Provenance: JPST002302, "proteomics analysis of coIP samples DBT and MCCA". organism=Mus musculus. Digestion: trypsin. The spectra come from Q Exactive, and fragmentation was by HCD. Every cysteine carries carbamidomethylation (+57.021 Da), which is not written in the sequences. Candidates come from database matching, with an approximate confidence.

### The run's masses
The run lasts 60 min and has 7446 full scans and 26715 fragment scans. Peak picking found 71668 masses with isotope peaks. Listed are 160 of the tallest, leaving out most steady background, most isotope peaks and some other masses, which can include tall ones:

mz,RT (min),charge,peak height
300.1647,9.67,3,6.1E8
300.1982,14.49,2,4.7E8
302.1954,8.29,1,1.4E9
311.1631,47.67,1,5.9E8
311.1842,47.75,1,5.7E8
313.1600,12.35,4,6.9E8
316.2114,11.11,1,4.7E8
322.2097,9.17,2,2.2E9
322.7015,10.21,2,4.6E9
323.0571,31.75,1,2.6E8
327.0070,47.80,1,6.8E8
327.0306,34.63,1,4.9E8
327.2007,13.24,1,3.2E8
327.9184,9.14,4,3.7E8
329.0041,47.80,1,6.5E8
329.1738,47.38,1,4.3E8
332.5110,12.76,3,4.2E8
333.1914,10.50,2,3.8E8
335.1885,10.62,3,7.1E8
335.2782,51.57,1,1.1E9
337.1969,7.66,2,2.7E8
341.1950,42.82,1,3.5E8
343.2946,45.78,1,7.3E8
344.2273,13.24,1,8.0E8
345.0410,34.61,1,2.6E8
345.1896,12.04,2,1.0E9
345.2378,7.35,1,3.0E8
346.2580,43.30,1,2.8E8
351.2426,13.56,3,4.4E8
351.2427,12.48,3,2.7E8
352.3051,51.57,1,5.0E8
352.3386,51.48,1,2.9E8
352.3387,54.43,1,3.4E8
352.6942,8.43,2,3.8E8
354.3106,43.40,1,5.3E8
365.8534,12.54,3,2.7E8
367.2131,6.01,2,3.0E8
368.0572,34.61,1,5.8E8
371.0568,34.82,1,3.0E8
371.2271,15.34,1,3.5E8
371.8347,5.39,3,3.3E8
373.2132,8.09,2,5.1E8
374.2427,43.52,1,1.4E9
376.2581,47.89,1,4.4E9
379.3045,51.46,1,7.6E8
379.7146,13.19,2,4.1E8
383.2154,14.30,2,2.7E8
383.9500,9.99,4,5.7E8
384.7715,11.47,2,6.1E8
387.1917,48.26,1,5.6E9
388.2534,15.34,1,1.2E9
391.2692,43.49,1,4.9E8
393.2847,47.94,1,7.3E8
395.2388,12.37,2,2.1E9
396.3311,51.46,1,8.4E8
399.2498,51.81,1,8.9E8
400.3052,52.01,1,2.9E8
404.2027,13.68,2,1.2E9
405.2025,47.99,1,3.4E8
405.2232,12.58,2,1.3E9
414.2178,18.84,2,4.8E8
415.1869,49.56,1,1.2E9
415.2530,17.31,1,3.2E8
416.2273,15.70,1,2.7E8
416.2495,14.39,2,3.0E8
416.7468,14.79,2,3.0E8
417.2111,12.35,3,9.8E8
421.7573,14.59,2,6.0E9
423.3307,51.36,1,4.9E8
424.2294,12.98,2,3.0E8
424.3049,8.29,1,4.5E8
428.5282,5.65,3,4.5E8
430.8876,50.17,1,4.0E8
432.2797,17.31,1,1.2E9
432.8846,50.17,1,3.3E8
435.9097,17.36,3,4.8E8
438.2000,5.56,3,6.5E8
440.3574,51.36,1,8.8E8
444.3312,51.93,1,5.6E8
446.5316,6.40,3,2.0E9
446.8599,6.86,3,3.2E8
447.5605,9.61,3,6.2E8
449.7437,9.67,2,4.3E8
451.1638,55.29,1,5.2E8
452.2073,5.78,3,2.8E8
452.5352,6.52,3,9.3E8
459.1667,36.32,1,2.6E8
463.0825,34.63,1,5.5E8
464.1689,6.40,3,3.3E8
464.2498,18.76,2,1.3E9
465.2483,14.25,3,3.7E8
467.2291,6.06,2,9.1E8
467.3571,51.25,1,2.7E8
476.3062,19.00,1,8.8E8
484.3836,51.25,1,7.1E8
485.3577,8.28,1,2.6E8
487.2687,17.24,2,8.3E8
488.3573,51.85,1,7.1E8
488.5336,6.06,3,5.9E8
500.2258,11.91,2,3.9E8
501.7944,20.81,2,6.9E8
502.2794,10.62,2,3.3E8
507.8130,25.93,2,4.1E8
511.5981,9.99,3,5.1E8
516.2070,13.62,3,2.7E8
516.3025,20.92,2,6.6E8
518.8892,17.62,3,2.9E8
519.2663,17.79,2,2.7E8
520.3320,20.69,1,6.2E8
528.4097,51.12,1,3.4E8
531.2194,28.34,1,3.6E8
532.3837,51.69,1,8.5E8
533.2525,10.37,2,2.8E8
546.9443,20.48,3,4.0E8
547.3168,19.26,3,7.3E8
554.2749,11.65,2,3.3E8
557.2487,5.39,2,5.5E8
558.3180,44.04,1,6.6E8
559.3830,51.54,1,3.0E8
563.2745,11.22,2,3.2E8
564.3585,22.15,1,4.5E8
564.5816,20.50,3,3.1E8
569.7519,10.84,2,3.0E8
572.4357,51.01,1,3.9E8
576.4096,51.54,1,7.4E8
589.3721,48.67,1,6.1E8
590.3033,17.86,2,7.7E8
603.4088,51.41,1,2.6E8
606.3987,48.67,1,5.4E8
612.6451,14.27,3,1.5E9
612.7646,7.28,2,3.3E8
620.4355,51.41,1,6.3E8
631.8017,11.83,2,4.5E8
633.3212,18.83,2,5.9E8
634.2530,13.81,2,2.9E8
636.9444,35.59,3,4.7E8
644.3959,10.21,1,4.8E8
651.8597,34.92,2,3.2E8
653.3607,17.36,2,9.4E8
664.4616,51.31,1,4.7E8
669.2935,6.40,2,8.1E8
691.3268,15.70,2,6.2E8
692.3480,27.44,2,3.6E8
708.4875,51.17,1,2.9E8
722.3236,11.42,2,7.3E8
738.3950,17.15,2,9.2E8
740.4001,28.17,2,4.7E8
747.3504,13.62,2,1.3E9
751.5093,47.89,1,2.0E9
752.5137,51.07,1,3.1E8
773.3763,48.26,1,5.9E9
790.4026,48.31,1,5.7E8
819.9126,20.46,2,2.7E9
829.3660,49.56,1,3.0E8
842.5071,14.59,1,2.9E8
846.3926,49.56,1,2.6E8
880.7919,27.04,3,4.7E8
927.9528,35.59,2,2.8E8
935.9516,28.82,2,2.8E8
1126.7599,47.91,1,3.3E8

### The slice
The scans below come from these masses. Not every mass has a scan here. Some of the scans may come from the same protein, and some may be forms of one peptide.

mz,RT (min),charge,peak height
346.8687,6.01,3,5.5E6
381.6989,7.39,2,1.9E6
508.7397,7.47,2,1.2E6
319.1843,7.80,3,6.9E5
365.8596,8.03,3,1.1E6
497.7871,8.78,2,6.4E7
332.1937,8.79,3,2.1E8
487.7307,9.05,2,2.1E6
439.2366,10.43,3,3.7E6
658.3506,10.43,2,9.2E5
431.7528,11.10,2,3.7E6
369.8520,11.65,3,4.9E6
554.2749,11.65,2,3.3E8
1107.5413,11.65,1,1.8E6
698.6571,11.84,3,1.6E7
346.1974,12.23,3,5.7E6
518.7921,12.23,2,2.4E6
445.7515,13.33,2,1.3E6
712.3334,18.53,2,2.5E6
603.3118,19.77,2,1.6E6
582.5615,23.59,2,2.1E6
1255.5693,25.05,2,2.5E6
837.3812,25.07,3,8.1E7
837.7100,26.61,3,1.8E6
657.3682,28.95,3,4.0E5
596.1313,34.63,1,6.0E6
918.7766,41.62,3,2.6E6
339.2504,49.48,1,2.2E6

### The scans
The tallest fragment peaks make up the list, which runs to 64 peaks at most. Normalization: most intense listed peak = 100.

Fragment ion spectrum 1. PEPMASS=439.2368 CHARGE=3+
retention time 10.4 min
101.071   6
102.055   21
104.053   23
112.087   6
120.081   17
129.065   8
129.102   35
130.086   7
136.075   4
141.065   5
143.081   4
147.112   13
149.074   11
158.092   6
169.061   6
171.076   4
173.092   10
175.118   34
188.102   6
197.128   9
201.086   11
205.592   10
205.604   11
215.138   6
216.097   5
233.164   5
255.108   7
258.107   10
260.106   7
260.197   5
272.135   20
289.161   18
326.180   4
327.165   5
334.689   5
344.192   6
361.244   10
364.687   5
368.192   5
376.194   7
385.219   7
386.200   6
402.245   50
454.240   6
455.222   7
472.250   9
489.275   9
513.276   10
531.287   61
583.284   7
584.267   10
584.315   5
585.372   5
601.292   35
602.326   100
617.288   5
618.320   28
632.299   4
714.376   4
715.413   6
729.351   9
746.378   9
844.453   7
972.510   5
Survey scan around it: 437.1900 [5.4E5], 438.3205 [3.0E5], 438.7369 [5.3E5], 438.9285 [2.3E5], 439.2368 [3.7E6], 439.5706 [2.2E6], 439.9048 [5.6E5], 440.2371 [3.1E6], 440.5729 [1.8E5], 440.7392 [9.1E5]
Leading candidate: NTKQEIAEINR
How sure: near certain, 99%
Other candidates: none found
Explained peaks:
y1	175.12
y2	289.16
y3	402.25
y4	531.29
y5	602.33
y6	715.41
y7	844.45
y8	972.51
b2	216.10
b3	344.19
b4	472.25
b5	601.29
b6	714.38
y1-NH3	158.09
y2-NH3	272.14
y3-NH3	385.22
y4-H2O	513.28
y5-H2O	584.32
b3-H2O	326.18
b3-NH3	327.17
b4-H2O	454.24
b4-NH3	455.22
b5-H2O	583.28
b5-NH3	584.27
a2	188.10
int(AE-CO)	173.09
int(AE)	201.09
int(QE)	258.11
int(KQE-H2O)	368.19
int(KQE)	386.20
imm(Q)	101.07
imm(E)	102.06
imm(R-NH3)	112.09

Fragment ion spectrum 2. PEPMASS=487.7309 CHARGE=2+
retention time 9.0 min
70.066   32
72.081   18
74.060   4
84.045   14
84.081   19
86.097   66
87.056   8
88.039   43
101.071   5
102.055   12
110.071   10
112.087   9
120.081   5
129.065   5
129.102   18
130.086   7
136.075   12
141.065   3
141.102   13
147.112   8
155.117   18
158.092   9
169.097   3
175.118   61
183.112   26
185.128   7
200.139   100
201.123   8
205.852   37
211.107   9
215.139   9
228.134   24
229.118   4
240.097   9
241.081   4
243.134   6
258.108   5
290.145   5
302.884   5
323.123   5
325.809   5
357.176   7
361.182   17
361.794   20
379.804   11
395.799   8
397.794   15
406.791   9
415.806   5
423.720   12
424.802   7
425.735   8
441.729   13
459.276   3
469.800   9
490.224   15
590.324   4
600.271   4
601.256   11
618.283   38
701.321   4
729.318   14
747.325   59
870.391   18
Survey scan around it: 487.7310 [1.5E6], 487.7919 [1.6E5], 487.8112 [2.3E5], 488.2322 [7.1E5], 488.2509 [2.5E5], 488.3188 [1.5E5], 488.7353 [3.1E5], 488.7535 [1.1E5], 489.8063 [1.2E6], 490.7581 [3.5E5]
Leading candidate: NLEQEADR
How sure: near certain, 99%
Other candidates: none found
Explained peaks:
y1	175.12
y2	290.15
y3	361.18
y4	490.22
y5	618.28
y6	747.33
b2	228.13
b3	357.18
y1-NH3	158.09
y5-H2O	600.27
y5-NH3	601.26
y6-H2O	729.32
b2-NH3	211.11
a1	87.06
a2	200.14
int(LE-CO)	215.14
int(EQ-H2O)	240.10
int(LE)	243.13
int(EQ)	258.11
imm(E-H2O)	84.05
imm(L/I)	86.10
imm(D)	88.04
imm(Q)	101.07
imm(E)	102.06
imm(R-NH3)	112.09

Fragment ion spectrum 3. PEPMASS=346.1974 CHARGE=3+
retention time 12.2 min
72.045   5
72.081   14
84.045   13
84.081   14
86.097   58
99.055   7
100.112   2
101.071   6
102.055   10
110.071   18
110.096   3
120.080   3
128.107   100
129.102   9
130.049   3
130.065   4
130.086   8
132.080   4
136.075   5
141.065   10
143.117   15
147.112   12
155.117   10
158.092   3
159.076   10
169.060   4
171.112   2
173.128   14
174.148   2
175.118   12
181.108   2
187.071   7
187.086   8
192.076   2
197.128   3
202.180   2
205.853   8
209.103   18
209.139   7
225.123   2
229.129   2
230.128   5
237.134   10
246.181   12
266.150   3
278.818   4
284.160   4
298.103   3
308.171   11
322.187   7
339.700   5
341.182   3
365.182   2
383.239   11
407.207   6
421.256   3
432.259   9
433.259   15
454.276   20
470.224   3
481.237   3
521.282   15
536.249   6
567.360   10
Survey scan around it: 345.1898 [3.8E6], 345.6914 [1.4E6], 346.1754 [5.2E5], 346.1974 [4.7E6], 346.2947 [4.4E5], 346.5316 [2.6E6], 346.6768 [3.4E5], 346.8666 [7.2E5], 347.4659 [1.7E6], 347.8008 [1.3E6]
Leading candidate: [Acetyl]-LQGEIAHVK
How sure: very likely, 90%
Other candidates: none found
Explained peaks:
y1	147.11
y2	246.18
y3	383.24
y4	454.28
y5	567.36
b2	284.16
b3	341.18
b4	470.22
y1-H2O	129.10
y1-NH3	130.09
y6-H2O++	339.70
b2-H2O	266.15
a1	128.11
int(GE-CO)	159.08
int(GE-H2O)	169.06
int(AH-CO)	181.11
int(GE)	187.07
int(AH)	209.10
int(HV-CO)	209.14
int(HV)	237.13
int(AHV)	308.17
int(IAH)	322.19
int(IAHV)	421.26
imm(V)	72.08
imm(E-H2O)	84.05
imm(K-NH3)	84.08
imm(L/I)	86.10
imm(Q)	101.07
imm(E)	102.06
imm(H)	110.07

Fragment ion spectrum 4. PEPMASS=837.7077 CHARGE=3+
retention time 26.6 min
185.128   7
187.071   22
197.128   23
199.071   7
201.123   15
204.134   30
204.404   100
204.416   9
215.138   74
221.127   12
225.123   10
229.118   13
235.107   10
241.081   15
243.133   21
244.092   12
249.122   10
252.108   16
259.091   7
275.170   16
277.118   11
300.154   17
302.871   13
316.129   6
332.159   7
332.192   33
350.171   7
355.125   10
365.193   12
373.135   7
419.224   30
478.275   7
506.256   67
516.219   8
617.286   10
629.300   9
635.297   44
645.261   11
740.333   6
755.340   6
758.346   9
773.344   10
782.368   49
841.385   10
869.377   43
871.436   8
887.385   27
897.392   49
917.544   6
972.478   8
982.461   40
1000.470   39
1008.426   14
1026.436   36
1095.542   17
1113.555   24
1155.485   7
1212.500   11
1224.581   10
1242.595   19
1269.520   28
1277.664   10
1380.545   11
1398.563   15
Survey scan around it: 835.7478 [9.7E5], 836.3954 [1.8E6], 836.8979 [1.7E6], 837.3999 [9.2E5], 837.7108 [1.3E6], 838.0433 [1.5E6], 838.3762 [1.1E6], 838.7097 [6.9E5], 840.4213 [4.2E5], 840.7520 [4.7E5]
Leading candidate: EIETYHNLLEGGQ[Deamidated]EDFESSGAGK
How sure: near certain, 98%
Other candidates: none found
Explained peaks:
y2	204.13
y3	275.17
y4	332.19
y5	419.22
y6	506.26
y7	635.30
y8	782.37
y9	897.39
y10	1026.44
y11	1155.49
y12	1212.50
y13	1269.52
y14	1398.56
b2	243.13
b6	773.34
b7	887.39
b8	1000.47
b9	1113.56
b10	1242.60
y7-H2O	617.29
y10-H2O	1008.43
y14-H2O	1380.55
b2-H2O	225.12
b6-H2O	755.34
b7-H2O	869.38
b8-H2O	982.46
b9-H2O	1095.54
b10-H2O	1224.58
a2	215.14
a8	972.48
int(EG)	187.07
int(Q[Deamidated]E-H2O)	241.08
int(EGG)	244.09
int(FE-CO)	249.12
int(HN)	252.11
int(Q[Deamidated]E)	259.09
int(FE)	277.12
int(LEG)	300.15
int(HNL)	365.19
int(EGGQ[Deamidated])	373.14
int(HNLL)	478.28
int(TYHN)	516.22

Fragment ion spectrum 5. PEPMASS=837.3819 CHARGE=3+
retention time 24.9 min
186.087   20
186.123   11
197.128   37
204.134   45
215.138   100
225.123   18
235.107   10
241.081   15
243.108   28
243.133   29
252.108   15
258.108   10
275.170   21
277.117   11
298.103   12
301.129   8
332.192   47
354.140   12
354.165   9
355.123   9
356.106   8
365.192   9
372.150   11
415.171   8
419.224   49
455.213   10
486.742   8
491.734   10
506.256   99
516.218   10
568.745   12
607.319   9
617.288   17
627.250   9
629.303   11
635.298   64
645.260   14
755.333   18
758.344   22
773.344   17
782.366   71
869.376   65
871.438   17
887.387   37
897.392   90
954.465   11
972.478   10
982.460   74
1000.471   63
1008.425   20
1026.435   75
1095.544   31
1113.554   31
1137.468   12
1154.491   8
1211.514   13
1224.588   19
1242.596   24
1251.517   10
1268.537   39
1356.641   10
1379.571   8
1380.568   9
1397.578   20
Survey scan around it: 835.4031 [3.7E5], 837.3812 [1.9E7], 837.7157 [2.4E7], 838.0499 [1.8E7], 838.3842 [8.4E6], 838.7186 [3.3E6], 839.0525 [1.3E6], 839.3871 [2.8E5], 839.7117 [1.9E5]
Relative to scan 4, the neutral mass is about 0.98 Da lighter. Shared peaks include scan 4's y3, y4, y5, y6, y7, y8, y9 and y10. Moved by the same mass: scan 4's y11 to 1154.49, y12 to 1211.51, y13 to 1268.54, y14 to 1397.58.
Leading candidate: EIETYHNLLEGGQEDFESSGAGK
How sure: near certain, 99%
Other candidates: none found
Explained peaks:
y2	204.13
y3	275.17
y4	332.19
y5	419.22
y6	506.26
y7	635.30
y8	782.37
y9	897.39
y10	1026.44
y11	1154.49
y12	1211.51
y13	1268.54
y14	1397.58
b2	243.13
b6	773.34
b7	887.39
b8	1000.47
b9	1113.55
b10	1242.60
b12	1356.64
y2-H2O	186.12
y7-H2O	617.29
y10-H2O	1008.43
y11-NH3	1137.47
y11-H2O++	568.75
y13-NH3	1251.52
y14-H2O	1379.57
b2-H2O	225.12
b3-H2O	354.17
b4-H2O	455.21
b6-H2O	755.33
b7-H2O	869.38
b8-H2O	982.46
b8-H2O++	491.73
b9-H2O	1095.54
b10-H2O	1224.59
a2	215.14
a8	972.48
int(GQ)	186.09
int(GGQ)	243.11
int(HN)	252.11
int(QE)	258.11
int(FE)	277.12
int(YH)	301.13
int(HNL)	365.19
int(EGGQ)	372.15
int(YHN)	415.17
int(TYHN)	516.22
y14-H2O M+1	1380.57

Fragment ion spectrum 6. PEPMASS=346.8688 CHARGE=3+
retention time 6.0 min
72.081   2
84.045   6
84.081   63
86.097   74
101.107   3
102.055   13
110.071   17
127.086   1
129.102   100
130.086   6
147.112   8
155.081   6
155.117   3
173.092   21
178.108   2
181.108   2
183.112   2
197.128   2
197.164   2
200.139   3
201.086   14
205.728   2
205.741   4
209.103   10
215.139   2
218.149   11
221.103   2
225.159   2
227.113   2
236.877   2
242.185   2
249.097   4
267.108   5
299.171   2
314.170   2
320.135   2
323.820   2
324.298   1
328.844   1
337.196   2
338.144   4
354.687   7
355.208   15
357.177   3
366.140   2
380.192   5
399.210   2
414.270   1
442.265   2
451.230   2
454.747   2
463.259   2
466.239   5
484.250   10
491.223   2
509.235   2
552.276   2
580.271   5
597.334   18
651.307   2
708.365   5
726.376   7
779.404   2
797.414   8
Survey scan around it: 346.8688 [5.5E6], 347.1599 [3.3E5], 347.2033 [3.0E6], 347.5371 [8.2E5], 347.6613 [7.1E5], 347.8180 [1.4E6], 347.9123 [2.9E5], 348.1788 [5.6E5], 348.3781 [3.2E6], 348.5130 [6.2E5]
Leading candidate: LKAEIEHAK
How sure: near certain, 99%
Other candidates: none found
Explained peaks:
y1	147.11
y2	218.15
y3	355.21
y3++	178.11
y4	484.25
y5	597.33
y5++	299.17
y6	726.38
y7	797.41
y7++	399.21
y8++	463.26
b2	242.19
b4	442.27
y1-H2O	129.10
y1-NH3	130.09
y2-H2O	200.14
y3-H2O	337.20
y4-H2O	466.24
y6-H2O	708.37
y6-H2O++	354.69
y7-H2O	779.40
y8-NH3++	454.75
b2-NH3	225.16
a4	414.27
int(AE-CO)	173.09
int(HA-CO)	181.11
int(AE)	201.09
int(HA)	209.10
int(EH-H2O)	249.10
int(EH)	267.11
int(AEI)	314.17
int(EHA-H2O)	320.14
int(EHA)	338.14
int(IEH)	380.19
int(IEHA)	451.23
int(EIEH)	509.24
imm(E-H2O)	84.05
imm(K-NH3)	84.08
imm(L/I)	86.10
imm(K)	101.11
imm(E)	102.06
imm(H)	110.07

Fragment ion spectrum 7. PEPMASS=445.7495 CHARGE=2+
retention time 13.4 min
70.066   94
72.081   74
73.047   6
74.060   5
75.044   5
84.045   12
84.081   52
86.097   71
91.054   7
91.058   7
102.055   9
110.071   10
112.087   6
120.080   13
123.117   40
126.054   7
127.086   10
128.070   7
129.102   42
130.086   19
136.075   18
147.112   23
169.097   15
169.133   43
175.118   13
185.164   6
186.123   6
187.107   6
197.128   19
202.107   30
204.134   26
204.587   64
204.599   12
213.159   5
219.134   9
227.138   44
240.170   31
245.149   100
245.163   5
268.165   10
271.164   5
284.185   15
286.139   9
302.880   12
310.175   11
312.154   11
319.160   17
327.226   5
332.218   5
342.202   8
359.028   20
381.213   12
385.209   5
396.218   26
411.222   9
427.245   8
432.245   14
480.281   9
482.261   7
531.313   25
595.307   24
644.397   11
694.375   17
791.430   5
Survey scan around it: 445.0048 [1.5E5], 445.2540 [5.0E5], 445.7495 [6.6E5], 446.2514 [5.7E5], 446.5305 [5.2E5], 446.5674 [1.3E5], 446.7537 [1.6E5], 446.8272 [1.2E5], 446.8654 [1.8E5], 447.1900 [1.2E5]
Leading candidate: VPVDVAYK
How sure: very likely, 90%
Other candidates: none found
Explained peaks:
y1	147.11
y2	310.18
y3	381.21
y4	480.28
y5	595.31
y6	694.38
y7	791.43
y7++	396.22
b2	197.13
b4	411.22
y1-H2O	129.10
y1-NH3	130.09
a2	169.13
int(DVA)	286.14
int(PVD)	312.15
int(VDVA)	385.21
int(PVDVA)	482.26
imm(P)	70.07
imm(V)	72.08
imm(K-NH3)	84.08
imm(Y)	136.08

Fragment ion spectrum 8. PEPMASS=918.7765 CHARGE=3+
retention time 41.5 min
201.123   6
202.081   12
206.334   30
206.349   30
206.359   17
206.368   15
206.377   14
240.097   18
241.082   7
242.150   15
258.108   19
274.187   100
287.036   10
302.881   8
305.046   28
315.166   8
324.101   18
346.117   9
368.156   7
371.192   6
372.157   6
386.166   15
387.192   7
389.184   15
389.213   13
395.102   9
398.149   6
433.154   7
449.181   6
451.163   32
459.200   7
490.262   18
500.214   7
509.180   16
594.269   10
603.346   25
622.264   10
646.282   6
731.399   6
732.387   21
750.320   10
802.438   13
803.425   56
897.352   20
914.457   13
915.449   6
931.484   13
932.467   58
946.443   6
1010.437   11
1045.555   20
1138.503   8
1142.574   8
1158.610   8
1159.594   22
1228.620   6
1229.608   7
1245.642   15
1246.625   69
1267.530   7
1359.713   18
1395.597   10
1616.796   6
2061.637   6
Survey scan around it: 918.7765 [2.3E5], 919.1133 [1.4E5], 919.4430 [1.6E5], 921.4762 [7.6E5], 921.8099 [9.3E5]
Leading candidate: YCGQLQM[Oxidation]IQEQISNLEAQ[Deamidated]ITDVR
How sure: near certain, 98%
Other candidates: none found
Explained peaks:
y2	274.19
y3	389.21
y4	490.26
y5	603.35
y6	732.39
y7	803.43
y8	932.47
y9	1045.56
y10	1159.59
y11	1246.63
y12	1359.71
y14	1616.80
b2	324.10
b4	509.18
b5	622.26
b6	750.32
b7	897.35
b8	1010.44
b9	1138.50
b11	1395.60
y8-H2O	914.46
y10-NH3	1142.57
y11-H2O	1228.62
y11-NH3	1229.61
b8-CH4SO	946.44
a5	594.27
int(IS)	201.12
int(SN)	202.08
int(QE-H2O)	240.10
int(QL)	242.15
int(QE)	258.11
int(ISN)	315.17
int(CGQ)	346.12
int(QEQ-H2O)	368.16
int(IQE)	371.19
int(QEQ)	386.17
int(LQM[Oxidation])	389.18
int(CGQL)	459.20

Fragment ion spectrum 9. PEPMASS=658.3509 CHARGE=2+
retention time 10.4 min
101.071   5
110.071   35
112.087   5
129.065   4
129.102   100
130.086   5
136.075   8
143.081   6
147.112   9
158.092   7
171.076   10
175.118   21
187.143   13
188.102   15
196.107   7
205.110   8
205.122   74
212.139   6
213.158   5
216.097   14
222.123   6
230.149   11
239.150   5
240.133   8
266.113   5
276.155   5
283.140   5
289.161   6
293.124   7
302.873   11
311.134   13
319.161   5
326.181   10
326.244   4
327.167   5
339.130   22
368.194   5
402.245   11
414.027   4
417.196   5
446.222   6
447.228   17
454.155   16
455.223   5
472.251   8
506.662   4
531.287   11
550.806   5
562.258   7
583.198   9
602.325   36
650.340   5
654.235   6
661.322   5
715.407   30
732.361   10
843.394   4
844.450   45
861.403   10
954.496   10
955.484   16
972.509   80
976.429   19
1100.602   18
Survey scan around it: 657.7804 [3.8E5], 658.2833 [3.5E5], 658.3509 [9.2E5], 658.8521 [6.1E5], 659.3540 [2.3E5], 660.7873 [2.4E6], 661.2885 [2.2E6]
Same neutral mass as scan 1, in a different charge state and at about the same time. The peaks in common include scan 1's y1, y2, y3, y4, y5, y6, y7 and y8.
Leading candidate: NTKQEIAEINR
How sure: near certain, 99%
Other candidates: none found
Explained peaks:
y1	175.12
y2	289.16
y3	402.25
y4	531.29
y5	602.33
y6	715.41
y7	844.45
y8	972.51
y9	1100.60
y9++	550.81
b2	216.10
b4	472.25
y1-NH3	158.09
y8-H2O	954.50
y8-NH3	955.48
b3-H2O	326.18
b3-NH3	327.17
b4-NH3	455.22
a2	188.10
imm(Q)	101.07
imm(R-NH3)	112.09

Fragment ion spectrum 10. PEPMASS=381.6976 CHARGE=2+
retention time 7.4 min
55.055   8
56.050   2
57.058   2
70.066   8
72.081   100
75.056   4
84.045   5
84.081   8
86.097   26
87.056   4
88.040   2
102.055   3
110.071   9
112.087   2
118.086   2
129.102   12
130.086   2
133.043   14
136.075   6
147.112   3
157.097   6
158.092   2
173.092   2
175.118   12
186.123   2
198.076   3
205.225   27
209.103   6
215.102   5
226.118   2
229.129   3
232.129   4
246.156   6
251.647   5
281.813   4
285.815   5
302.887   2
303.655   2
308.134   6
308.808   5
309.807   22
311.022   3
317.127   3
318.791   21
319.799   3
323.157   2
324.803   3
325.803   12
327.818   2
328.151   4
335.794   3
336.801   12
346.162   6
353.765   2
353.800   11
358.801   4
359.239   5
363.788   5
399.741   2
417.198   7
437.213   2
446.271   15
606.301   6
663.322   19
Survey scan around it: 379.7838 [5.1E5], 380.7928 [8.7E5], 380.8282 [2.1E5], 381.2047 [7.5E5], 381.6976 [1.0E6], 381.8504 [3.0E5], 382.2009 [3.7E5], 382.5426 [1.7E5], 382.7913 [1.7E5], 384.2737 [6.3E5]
Leading candidate: VGCSIAR
How sure: very likely, 90%
Other candidates: none found
Explained peaks:
y1	175.12
y2	246.16
y3	359.24
y4	446.27
y5	606.30
y5++	303.66
y6	663.32
b2	157.10
b3	317.13
y1-NH3	158.09
y2-NH3	229.13
y6-H2O++	323.16
a2	129.10
imm(V)	72.08
imm(L/I)	86.10
imm(R-NH3)	112.09
imm(C(cam))	133.04

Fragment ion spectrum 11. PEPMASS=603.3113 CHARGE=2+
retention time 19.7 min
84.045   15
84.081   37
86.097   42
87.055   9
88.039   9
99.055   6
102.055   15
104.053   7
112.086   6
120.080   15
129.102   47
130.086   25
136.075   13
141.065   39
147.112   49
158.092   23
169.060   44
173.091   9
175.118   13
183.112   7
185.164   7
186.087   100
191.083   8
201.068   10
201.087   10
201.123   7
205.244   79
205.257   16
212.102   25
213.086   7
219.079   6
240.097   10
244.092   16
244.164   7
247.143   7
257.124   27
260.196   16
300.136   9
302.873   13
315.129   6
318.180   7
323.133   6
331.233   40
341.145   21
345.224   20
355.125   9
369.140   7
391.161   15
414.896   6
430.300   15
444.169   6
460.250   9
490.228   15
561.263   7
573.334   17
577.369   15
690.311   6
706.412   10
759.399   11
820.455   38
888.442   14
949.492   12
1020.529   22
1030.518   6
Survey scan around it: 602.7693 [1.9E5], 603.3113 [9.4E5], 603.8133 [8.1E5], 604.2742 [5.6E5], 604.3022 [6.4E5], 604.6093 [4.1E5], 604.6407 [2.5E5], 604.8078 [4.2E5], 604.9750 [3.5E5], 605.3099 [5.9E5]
Leading candidate: ANAENEFVALK
How sure: near certain, 99%
Other candidates: none found
Explained peaks:
y1	147.11
y2	260.20
y3	331.23
y4	430.30
y5	577.37
y6	706.41
y7	820.46
y8	949.49
y9	1020.53
b2	186.09
b3	257.12
y1-H2O	129.10
y1-NH3	130.09
b2-NH3	169.06
b3-NH3	240.10
b4-NH3	369.14
a2	158.09
int(AE-CO)	173.09
int(AE)	201.09
int(EN)	244.09
int(FV)	247.14
int(NAE)	315.13
int(FVA)	318.18
int(NEF)	391.16
int(AENE)	444.17
int(NEFV)	490.23
imm(E-H2O)	84.05
imm(K-NH3)	84.08
imm(L/I)	86.10
imm(N)	87.06
imm(E)	102.06
imm(F)	120.08

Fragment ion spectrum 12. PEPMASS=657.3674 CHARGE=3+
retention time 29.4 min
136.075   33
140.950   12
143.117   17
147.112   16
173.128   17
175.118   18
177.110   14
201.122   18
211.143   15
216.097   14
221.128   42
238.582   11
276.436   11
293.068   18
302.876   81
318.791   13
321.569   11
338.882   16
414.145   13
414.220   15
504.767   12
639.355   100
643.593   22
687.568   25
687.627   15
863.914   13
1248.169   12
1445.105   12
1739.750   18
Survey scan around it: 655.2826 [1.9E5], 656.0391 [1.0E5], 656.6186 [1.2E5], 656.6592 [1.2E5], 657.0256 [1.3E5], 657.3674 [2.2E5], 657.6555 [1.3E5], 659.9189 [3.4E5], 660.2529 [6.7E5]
Leading candidate: unassigned

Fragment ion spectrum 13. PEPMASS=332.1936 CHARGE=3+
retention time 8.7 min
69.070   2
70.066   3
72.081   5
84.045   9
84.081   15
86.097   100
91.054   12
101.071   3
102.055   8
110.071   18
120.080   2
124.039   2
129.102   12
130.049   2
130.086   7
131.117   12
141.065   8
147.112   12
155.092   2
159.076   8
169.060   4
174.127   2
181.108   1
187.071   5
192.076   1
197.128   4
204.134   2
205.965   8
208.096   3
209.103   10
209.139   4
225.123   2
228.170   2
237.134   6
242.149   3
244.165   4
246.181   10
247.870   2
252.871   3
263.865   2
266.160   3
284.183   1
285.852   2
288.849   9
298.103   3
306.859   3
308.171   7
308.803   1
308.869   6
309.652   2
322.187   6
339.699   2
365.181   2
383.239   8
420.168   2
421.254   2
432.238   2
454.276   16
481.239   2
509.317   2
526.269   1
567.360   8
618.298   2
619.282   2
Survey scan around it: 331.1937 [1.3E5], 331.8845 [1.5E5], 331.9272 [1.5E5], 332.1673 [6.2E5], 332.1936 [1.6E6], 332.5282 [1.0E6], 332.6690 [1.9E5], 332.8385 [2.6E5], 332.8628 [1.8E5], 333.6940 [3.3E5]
Compared with scan 3, the neutral mass is about 42.01 Da lighter. The peaks in common include that scan's y1, y2, y3, y4 and y5. Moved by the same mass: scan 3's b2 to 242.15.
Leading candidate: LQGEIAHVK
How sure: near certain, 99%
Other candidates: none found
Explained peaks:
y1	147.11
y2	246.18
y3	383.24
y4	454.28
y5	567.36
y5++	284.18
b2	242.15
y1-H2O	129.10
y1-NH3	130.09
y2-H2O	228.17
y6-H2O++	339.70
y8-H2O++	432.24
b2-NH3	225.12
int(GE-CO)	159.08
int(GE-H2O)	169.06
int(AH-CO)	181.11
int(GE)	187.07
int(AH)	209.10
int(HV-CO)	209.14
int(HV)	237.13
int(AHV)	308.17
int(IAH)	322.19
int(IAHV)	421.25
imm(V)	72.08
imm(E-H2O)	84.05
imm(K-NH3)	84.08
imm(L/I)	86.10
imm(Q)	101.07
imm(E)	102.06
imm(H)	110.07

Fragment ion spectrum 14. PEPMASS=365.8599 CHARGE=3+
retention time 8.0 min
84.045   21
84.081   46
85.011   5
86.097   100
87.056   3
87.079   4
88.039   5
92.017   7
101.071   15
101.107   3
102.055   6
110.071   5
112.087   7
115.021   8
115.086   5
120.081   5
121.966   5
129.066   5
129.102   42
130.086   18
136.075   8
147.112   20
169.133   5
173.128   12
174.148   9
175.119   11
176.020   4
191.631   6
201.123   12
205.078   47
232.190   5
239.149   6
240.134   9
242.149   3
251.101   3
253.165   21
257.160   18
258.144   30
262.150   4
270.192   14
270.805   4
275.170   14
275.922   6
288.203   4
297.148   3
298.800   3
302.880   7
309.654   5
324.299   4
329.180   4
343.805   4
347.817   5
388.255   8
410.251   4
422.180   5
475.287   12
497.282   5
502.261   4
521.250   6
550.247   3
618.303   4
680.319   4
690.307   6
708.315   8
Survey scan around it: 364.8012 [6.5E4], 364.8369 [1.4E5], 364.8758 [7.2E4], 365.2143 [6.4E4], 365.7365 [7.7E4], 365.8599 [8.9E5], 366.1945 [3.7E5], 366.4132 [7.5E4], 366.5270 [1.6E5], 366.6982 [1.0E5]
Leading candidate: [Delta:H(2)C(2)]-KSYTSDLQK
How sure: toss-up, 55%
Other candidates: none found
Explained peaks:
y1	147.11
y2	275.17
y3	388.26
b2	242.15
b5++	297.15
b6	708.32
y1-H2O	129.10
y1-NH3	130.09
y2-H2O	257.16
y2-NH3	258.14
b6-H2O	690.31
a6	680.32
imm(Q-NH3)	84.05
imm(K-NH3)	84.08
imm(L/I)	86.10
imm(D)	88.04
imm(Q)	101.07
imm(K)	101.11
imm(Y)	136.08

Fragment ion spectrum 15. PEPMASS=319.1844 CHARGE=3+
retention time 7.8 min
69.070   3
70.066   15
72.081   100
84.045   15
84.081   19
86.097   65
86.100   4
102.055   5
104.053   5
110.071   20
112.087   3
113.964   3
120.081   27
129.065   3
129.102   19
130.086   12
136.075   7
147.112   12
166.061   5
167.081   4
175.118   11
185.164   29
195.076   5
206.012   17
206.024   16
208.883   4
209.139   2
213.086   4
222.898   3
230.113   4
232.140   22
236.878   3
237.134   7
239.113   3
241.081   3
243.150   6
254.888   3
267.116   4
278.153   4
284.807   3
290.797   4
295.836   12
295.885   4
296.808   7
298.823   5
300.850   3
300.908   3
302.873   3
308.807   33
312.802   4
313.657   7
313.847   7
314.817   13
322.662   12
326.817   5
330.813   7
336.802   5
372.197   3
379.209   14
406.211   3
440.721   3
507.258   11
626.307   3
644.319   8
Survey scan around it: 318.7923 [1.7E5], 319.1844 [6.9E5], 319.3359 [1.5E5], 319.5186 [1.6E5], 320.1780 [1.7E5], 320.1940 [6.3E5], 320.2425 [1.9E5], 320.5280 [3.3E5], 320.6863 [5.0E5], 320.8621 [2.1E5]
Leading candidate: VIVHTQMK
How sure: near certain, 99%
Other candidates: none found
Explained peaks:
y1	147.11
y2	278.15
y3	406.21
y4	507.26
y5	644.32
y5++	322.66
y6++	372.20
y1-H2O	129.10
y1-NH3	130.09
y5-H2O	626.31
y5-H2O++	313.66
a2	185.16
int(VH-CO)	209.14
int(TQ)	230.11
int(VH)	237.13
int(HT)	239.11
imm(V)	72.08
imm(Q-NH3)	84.05
imm(K-NH3)	84.08
imm(L/I)	86.10
imm(M)	104.05
imm(H)	110.07

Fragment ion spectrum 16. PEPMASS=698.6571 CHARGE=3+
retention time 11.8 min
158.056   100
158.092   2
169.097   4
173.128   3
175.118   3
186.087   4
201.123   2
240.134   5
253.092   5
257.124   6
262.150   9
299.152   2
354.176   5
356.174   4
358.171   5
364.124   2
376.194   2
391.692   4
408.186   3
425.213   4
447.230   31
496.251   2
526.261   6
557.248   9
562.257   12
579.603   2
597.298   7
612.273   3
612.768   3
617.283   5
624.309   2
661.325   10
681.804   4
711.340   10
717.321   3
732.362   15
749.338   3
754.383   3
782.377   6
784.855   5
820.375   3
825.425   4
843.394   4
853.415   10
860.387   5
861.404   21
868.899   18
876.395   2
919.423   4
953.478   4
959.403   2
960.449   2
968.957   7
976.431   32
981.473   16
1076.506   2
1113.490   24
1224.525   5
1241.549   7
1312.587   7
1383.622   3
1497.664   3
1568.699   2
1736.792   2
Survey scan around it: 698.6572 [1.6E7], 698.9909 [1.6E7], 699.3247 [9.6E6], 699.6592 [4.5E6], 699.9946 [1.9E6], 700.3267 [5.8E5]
Leading candidate: ETENGSFRVTSSSSQFSSR with an M+1 precursor
How sure: likely, 75%
Other candidates: none found
Explained peaks:
y1	175.12
y2	262.15
y4	496.25
y5	624.31
y6	711.34
y6++	356.17
y1-NH3	158.09

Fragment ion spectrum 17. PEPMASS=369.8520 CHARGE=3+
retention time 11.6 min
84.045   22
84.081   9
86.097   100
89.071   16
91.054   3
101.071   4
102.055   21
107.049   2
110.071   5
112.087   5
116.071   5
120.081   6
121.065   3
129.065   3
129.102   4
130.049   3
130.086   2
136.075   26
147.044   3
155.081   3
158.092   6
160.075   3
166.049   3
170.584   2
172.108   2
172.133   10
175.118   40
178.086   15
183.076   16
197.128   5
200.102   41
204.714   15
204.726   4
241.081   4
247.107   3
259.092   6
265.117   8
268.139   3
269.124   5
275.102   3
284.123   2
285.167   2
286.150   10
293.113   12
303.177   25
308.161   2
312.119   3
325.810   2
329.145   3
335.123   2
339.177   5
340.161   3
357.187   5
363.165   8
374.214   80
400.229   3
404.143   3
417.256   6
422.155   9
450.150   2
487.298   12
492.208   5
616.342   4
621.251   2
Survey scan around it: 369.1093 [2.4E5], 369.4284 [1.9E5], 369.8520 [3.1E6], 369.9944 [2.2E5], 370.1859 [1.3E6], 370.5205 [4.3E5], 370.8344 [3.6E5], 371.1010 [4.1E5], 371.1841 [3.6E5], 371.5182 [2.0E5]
Leading candidate: AQYEEIAQR
How sure: near certain, 99%
Other candidates: none found
Explained peaks:
y1	175.12
y2	303.18
y3	374.21
y4	487.30
y5	616.34
b2	200.10
b3	363.17
b4	492.21
b5	621.25
y1-NH3	158.09
y2-H2O	285.17
y2-NH3	286.15
y3-NH3	357.19
b2-NH3	183.08
a2	172.11
int(EE-H2O)	241.08
int(EE)	259.09
int(YE-CO)	265.12
int(YE-H2O)	275.10
int(YE)	293.11
int(YEE-H2O)	404.14
int(YEE)	422.16
imm(E-H2O)	84.05
imm(L/I)	86.10
imm(Q)	101.07
imm(E)	102.06
imm(R-NH3)	112.09
imm(Y)	136.08

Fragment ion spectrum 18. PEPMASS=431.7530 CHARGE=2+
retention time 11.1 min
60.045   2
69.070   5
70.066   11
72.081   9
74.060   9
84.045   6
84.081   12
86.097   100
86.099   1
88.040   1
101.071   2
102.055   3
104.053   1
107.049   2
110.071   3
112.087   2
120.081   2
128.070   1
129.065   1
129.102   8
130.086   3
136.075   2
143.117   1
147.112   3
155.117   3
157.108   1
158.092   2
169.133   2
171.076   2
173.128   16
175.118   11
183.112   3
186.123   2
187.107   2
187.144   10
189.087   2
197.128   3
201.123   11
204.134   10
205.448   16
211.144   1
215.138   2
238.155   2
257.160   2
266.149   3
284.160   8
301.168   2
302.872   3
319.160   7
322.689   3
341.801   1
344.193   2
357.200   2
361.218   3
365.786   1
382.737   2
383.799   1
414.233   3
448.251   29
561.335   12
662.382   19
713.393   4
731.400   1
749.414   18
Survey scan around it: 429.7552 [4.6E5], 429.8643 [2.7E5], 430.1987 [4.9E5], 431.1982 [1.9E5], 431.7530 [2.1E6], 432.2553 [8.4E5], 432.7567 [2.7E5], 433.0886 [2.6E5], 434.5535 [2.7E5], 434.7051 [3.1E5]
Leading candidate: ISTISSVR
How sure: near certain, 99%
Other candidates: none found
Explained peaks:
y1	175.12
y3	361.22
y4	448.25
y5	561.34
y6	662.38
y7	749.41
b2	201.12
y1-H2O	157.11
y1-NH3	158.09
y2-NH3	257.16
y3-NH3	344.19
y6-H2O++	322.69
y7-H2O	731.40
b2-H2O	183.11
b3-H2O	284.16
a2	173.13
int(ST-H2O)	171.08
int(SV)	187.11
int(TI-CO)	187.14
int(ST)	189.09
int(TI-H2O)	197.13
int(TI)	215.14
imm(S)	60.05
imm(V)	72.08
imm(T)	74.06
imm(L/I)	86.10
imm(R-NH3)	112.09

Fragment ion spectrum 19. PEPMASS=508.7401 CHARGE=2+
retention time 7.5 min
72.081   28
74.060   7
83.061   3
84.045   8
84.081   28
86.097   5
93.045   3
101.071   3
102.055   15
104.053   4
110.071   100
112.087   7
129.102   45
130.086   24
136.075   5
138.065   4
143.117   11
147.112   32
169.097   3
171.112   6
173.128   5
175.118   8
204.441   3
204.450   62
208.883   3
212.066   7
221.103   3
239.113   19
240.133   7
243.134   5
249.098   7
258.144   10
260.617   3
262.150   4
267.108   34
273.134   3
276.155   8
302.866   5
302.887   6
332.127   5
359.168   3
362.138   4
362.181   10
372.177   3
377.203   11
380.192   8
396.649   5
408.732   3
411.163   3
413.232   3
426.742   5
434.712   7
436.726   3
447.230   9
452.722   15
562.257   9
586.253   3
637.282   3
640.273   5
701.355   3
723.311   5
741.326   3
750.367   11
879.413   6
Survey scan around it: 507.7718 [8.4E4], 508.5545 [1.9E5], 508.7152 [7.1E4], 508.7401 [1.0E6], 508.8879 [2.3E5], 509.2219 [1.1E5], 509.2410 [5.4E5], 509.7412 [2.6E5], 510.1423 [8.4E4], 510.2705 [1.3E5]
Leading candidate: HEIEMTEK
How sure: near certain, 99%
Other candidates: none found
Explained peaks:
y1	147.11
y2	276.16
y3	377.20
y5	637.28
y6	750.37
y7	879.41
b2	267.11
b3	380.19
b5	640.27
b6	741.33
y1-H2O	129.10
y1-NH3	130.09
y2-H2O	258.14
b2-H2O	249.10
b3-H2O	362.18
b6-H2O	723.31
a2	239.11
int(EI)	243.13
int(EMT)	362.14
int(EIE)	372.18
imm(T)	74.06
imm(E-H2O)	84.05
imm(K-NH3)	84.08
imm(L/I)	86.10
imm(E)	102.06
imm(M)	104.05
imm(H)	110.07

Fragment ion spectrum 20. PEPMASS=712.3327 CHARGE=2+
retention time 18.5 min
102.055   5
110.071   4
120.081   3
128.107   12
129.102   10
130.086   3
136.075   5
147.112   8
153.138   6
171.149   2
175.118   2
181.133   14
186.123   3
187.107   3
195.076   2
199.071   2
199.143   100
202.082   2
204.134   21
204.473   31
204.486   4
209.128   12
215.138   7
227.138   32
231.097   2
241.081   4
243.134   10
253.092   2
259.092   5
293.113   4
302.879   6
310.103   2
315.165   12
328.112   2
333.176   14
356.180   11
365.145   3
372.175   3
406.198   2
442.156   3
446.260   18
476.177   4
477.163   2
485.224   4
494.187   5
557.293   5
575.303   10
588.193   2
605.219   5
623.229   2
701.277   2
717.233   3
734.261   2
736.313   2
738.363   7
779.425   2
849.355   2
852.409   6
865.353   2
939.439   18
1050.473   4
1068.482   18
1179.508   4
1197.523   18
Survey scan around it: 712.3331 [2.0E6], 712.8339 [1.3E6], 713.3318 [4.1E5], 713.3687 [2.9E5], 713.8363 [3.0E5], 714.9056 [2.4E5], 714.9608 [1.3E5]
Leading candidate: [Acetyl]-ALEESNYELEGK
How sure: likely, 80%
Other candidates: none found
Explained peaks:
y1	147.11
y2	204.13
y3	333.18
y4	446.26
y5	575.30
y6	738.36
y7	852.41
y8	939.44
y9	1068.48
y10	1197.52
b2	227.14
b3	356.18
b4	485.22
b7	849.36
y1-H2O	129.10
y1-NH3	130.09
y2-H2O	186.12
y2-NH3	187.11
y3-H2O	315.17
y5-H2O	557.29
y9-H2O	1050.47
y10-H2O	1179.51
b2-H2O	209.13
a2	199.14
int(SN)	202.08
int(LE-CO)	215.14
int(EE-CO)	231.10
int(EE-H2O)	241.08
int(LE)	243.13
int(EE)	259.09
int(YE)	293.11
int(SNY)	365.15
int(LEE)	372.18
int(YEL)	406.20
int(ESNY)	494.19
imm(E)	102.06
imm(Y)	136.08

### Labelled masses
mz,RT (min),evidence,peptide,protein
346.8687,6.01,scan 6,LKAEIEHAK,-
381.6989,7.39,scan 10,VGCSIAR,Rpl3l
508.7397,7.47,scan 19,HEIEMTEK,Lama2
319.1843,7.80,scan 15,VIVHTQMK,Rpl3l
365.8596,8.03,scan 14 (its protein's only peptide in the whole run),[Delta:H(2)C(2)]-KSYTSDLQK (uncertain),"Lmo7, if the peptide is right (rests on one peptide)"
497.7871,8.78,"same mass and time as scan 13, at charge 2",LQGEIAHVK,"KRT2 of Homo sapiens (or a close relative), a contaminant"
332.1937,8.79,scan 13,LQGEIAHVK,"KRT2 of Homo sapiens (or a close relative), a contaminant"
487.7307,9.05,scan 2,NLEQEADR,Lama2
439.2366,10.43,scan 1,NTKQEIAEINR,"KRT6A of Homo sapiens (or a close relative), a contaminant"
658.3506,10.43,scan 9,NTKQEIAEINR,"KRT6A of Homo sapiens (or a close relative), a contaminant"
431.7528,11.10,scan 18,ISTISSVR,Dsp
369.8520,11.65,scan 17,AQYEEIAQR,"KRT2 of Homo sapiens (or a close relative), a contaminant"
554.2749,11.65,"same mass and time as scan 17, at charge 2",AQYEEIAQR,"KRT2 of Homo sapiens (or a close relative), a contaminant"
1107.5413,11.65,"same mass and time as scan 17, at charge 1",AQYEEIAQR,"KRT2 of Homo sapiens (or a close relative), a contaminant"
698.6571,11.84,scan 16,ETENGSFRVTSSSSQFSSR with an M+1 precursor (uncertain),-
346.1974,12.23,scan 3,[Acetyl]-LQGEIAHVK,"KRT2 of Homo sapiens (or a close relative), a contaminant"
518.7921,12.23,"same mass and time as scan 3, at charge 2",[Acetyl]-LQGEIAHVK,"KRT2 of Homo sapiens (or a close relative), a contaminant"
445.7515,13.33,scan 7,VPVDVAYK,Plec
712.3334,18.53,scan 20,[Acetyl]-ALEESNYELEGK (uncertain),"KRT10 of Homo sapiens (or a close relative), a contaminant, if the peptide is right"
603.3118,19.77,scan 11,ANAENEFVALK,-
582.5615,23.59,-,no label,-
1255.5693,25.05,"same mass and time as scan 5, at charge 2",EIETYHNLLEGGQEDFESSGAGK,"KRT9 of Homo sapiens (or a close relative), a contaminant"
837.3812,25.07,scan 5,EIETYHNLLEGGQEDFESSGAGK,"KRT9 of Homo sapiens (or a close relative), a contaminant"
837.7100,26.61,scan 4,EIETYHNLLEGGQ[Deamidated]EDFESSGAGK,"KRT9 of Homo sapiens (or a close relative), a contaminant"
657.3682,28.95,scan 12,no label,-
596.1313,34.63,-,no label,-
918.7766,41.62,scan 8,YCGQLQM[Oxidation]IQEQISNLEAQ[Deamidated]ITDVR,"KRT9 of Homo sapiens (or a close relative), a contaminant"
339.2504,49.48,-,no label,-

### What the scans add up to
- Scans 2 and 19: 2 peptides of Laminin subunit alpha-2 (Lama2, Q60675). These scans cover residues 1298-1305 and 2097-2104 of its 3118 residues.
- Scans 3, 13 and 17: 2 peptides of Keratin, type II cytoskeletal 2 epidermal (KRT2, P35908, Homo sapiens), a common contaminant. These scans cover residues 354-362 and 406-414 of its 639 residues.
- Scans 4, 5 and 8: 2 peptides of Keratin, type I cytoskeletal 9 (KRT9, P35527, Homo sapiens), a common contaminant. These scans cover residues 405-427 and 450-472 of its 623 residues.
- Scans 10 and 15: 2 peptides of Large ribosomal subunit protein uL3-like (Rpl3l, E9PWZ3). These scans cover residues 162-169 and 262-268 of its 407 residues.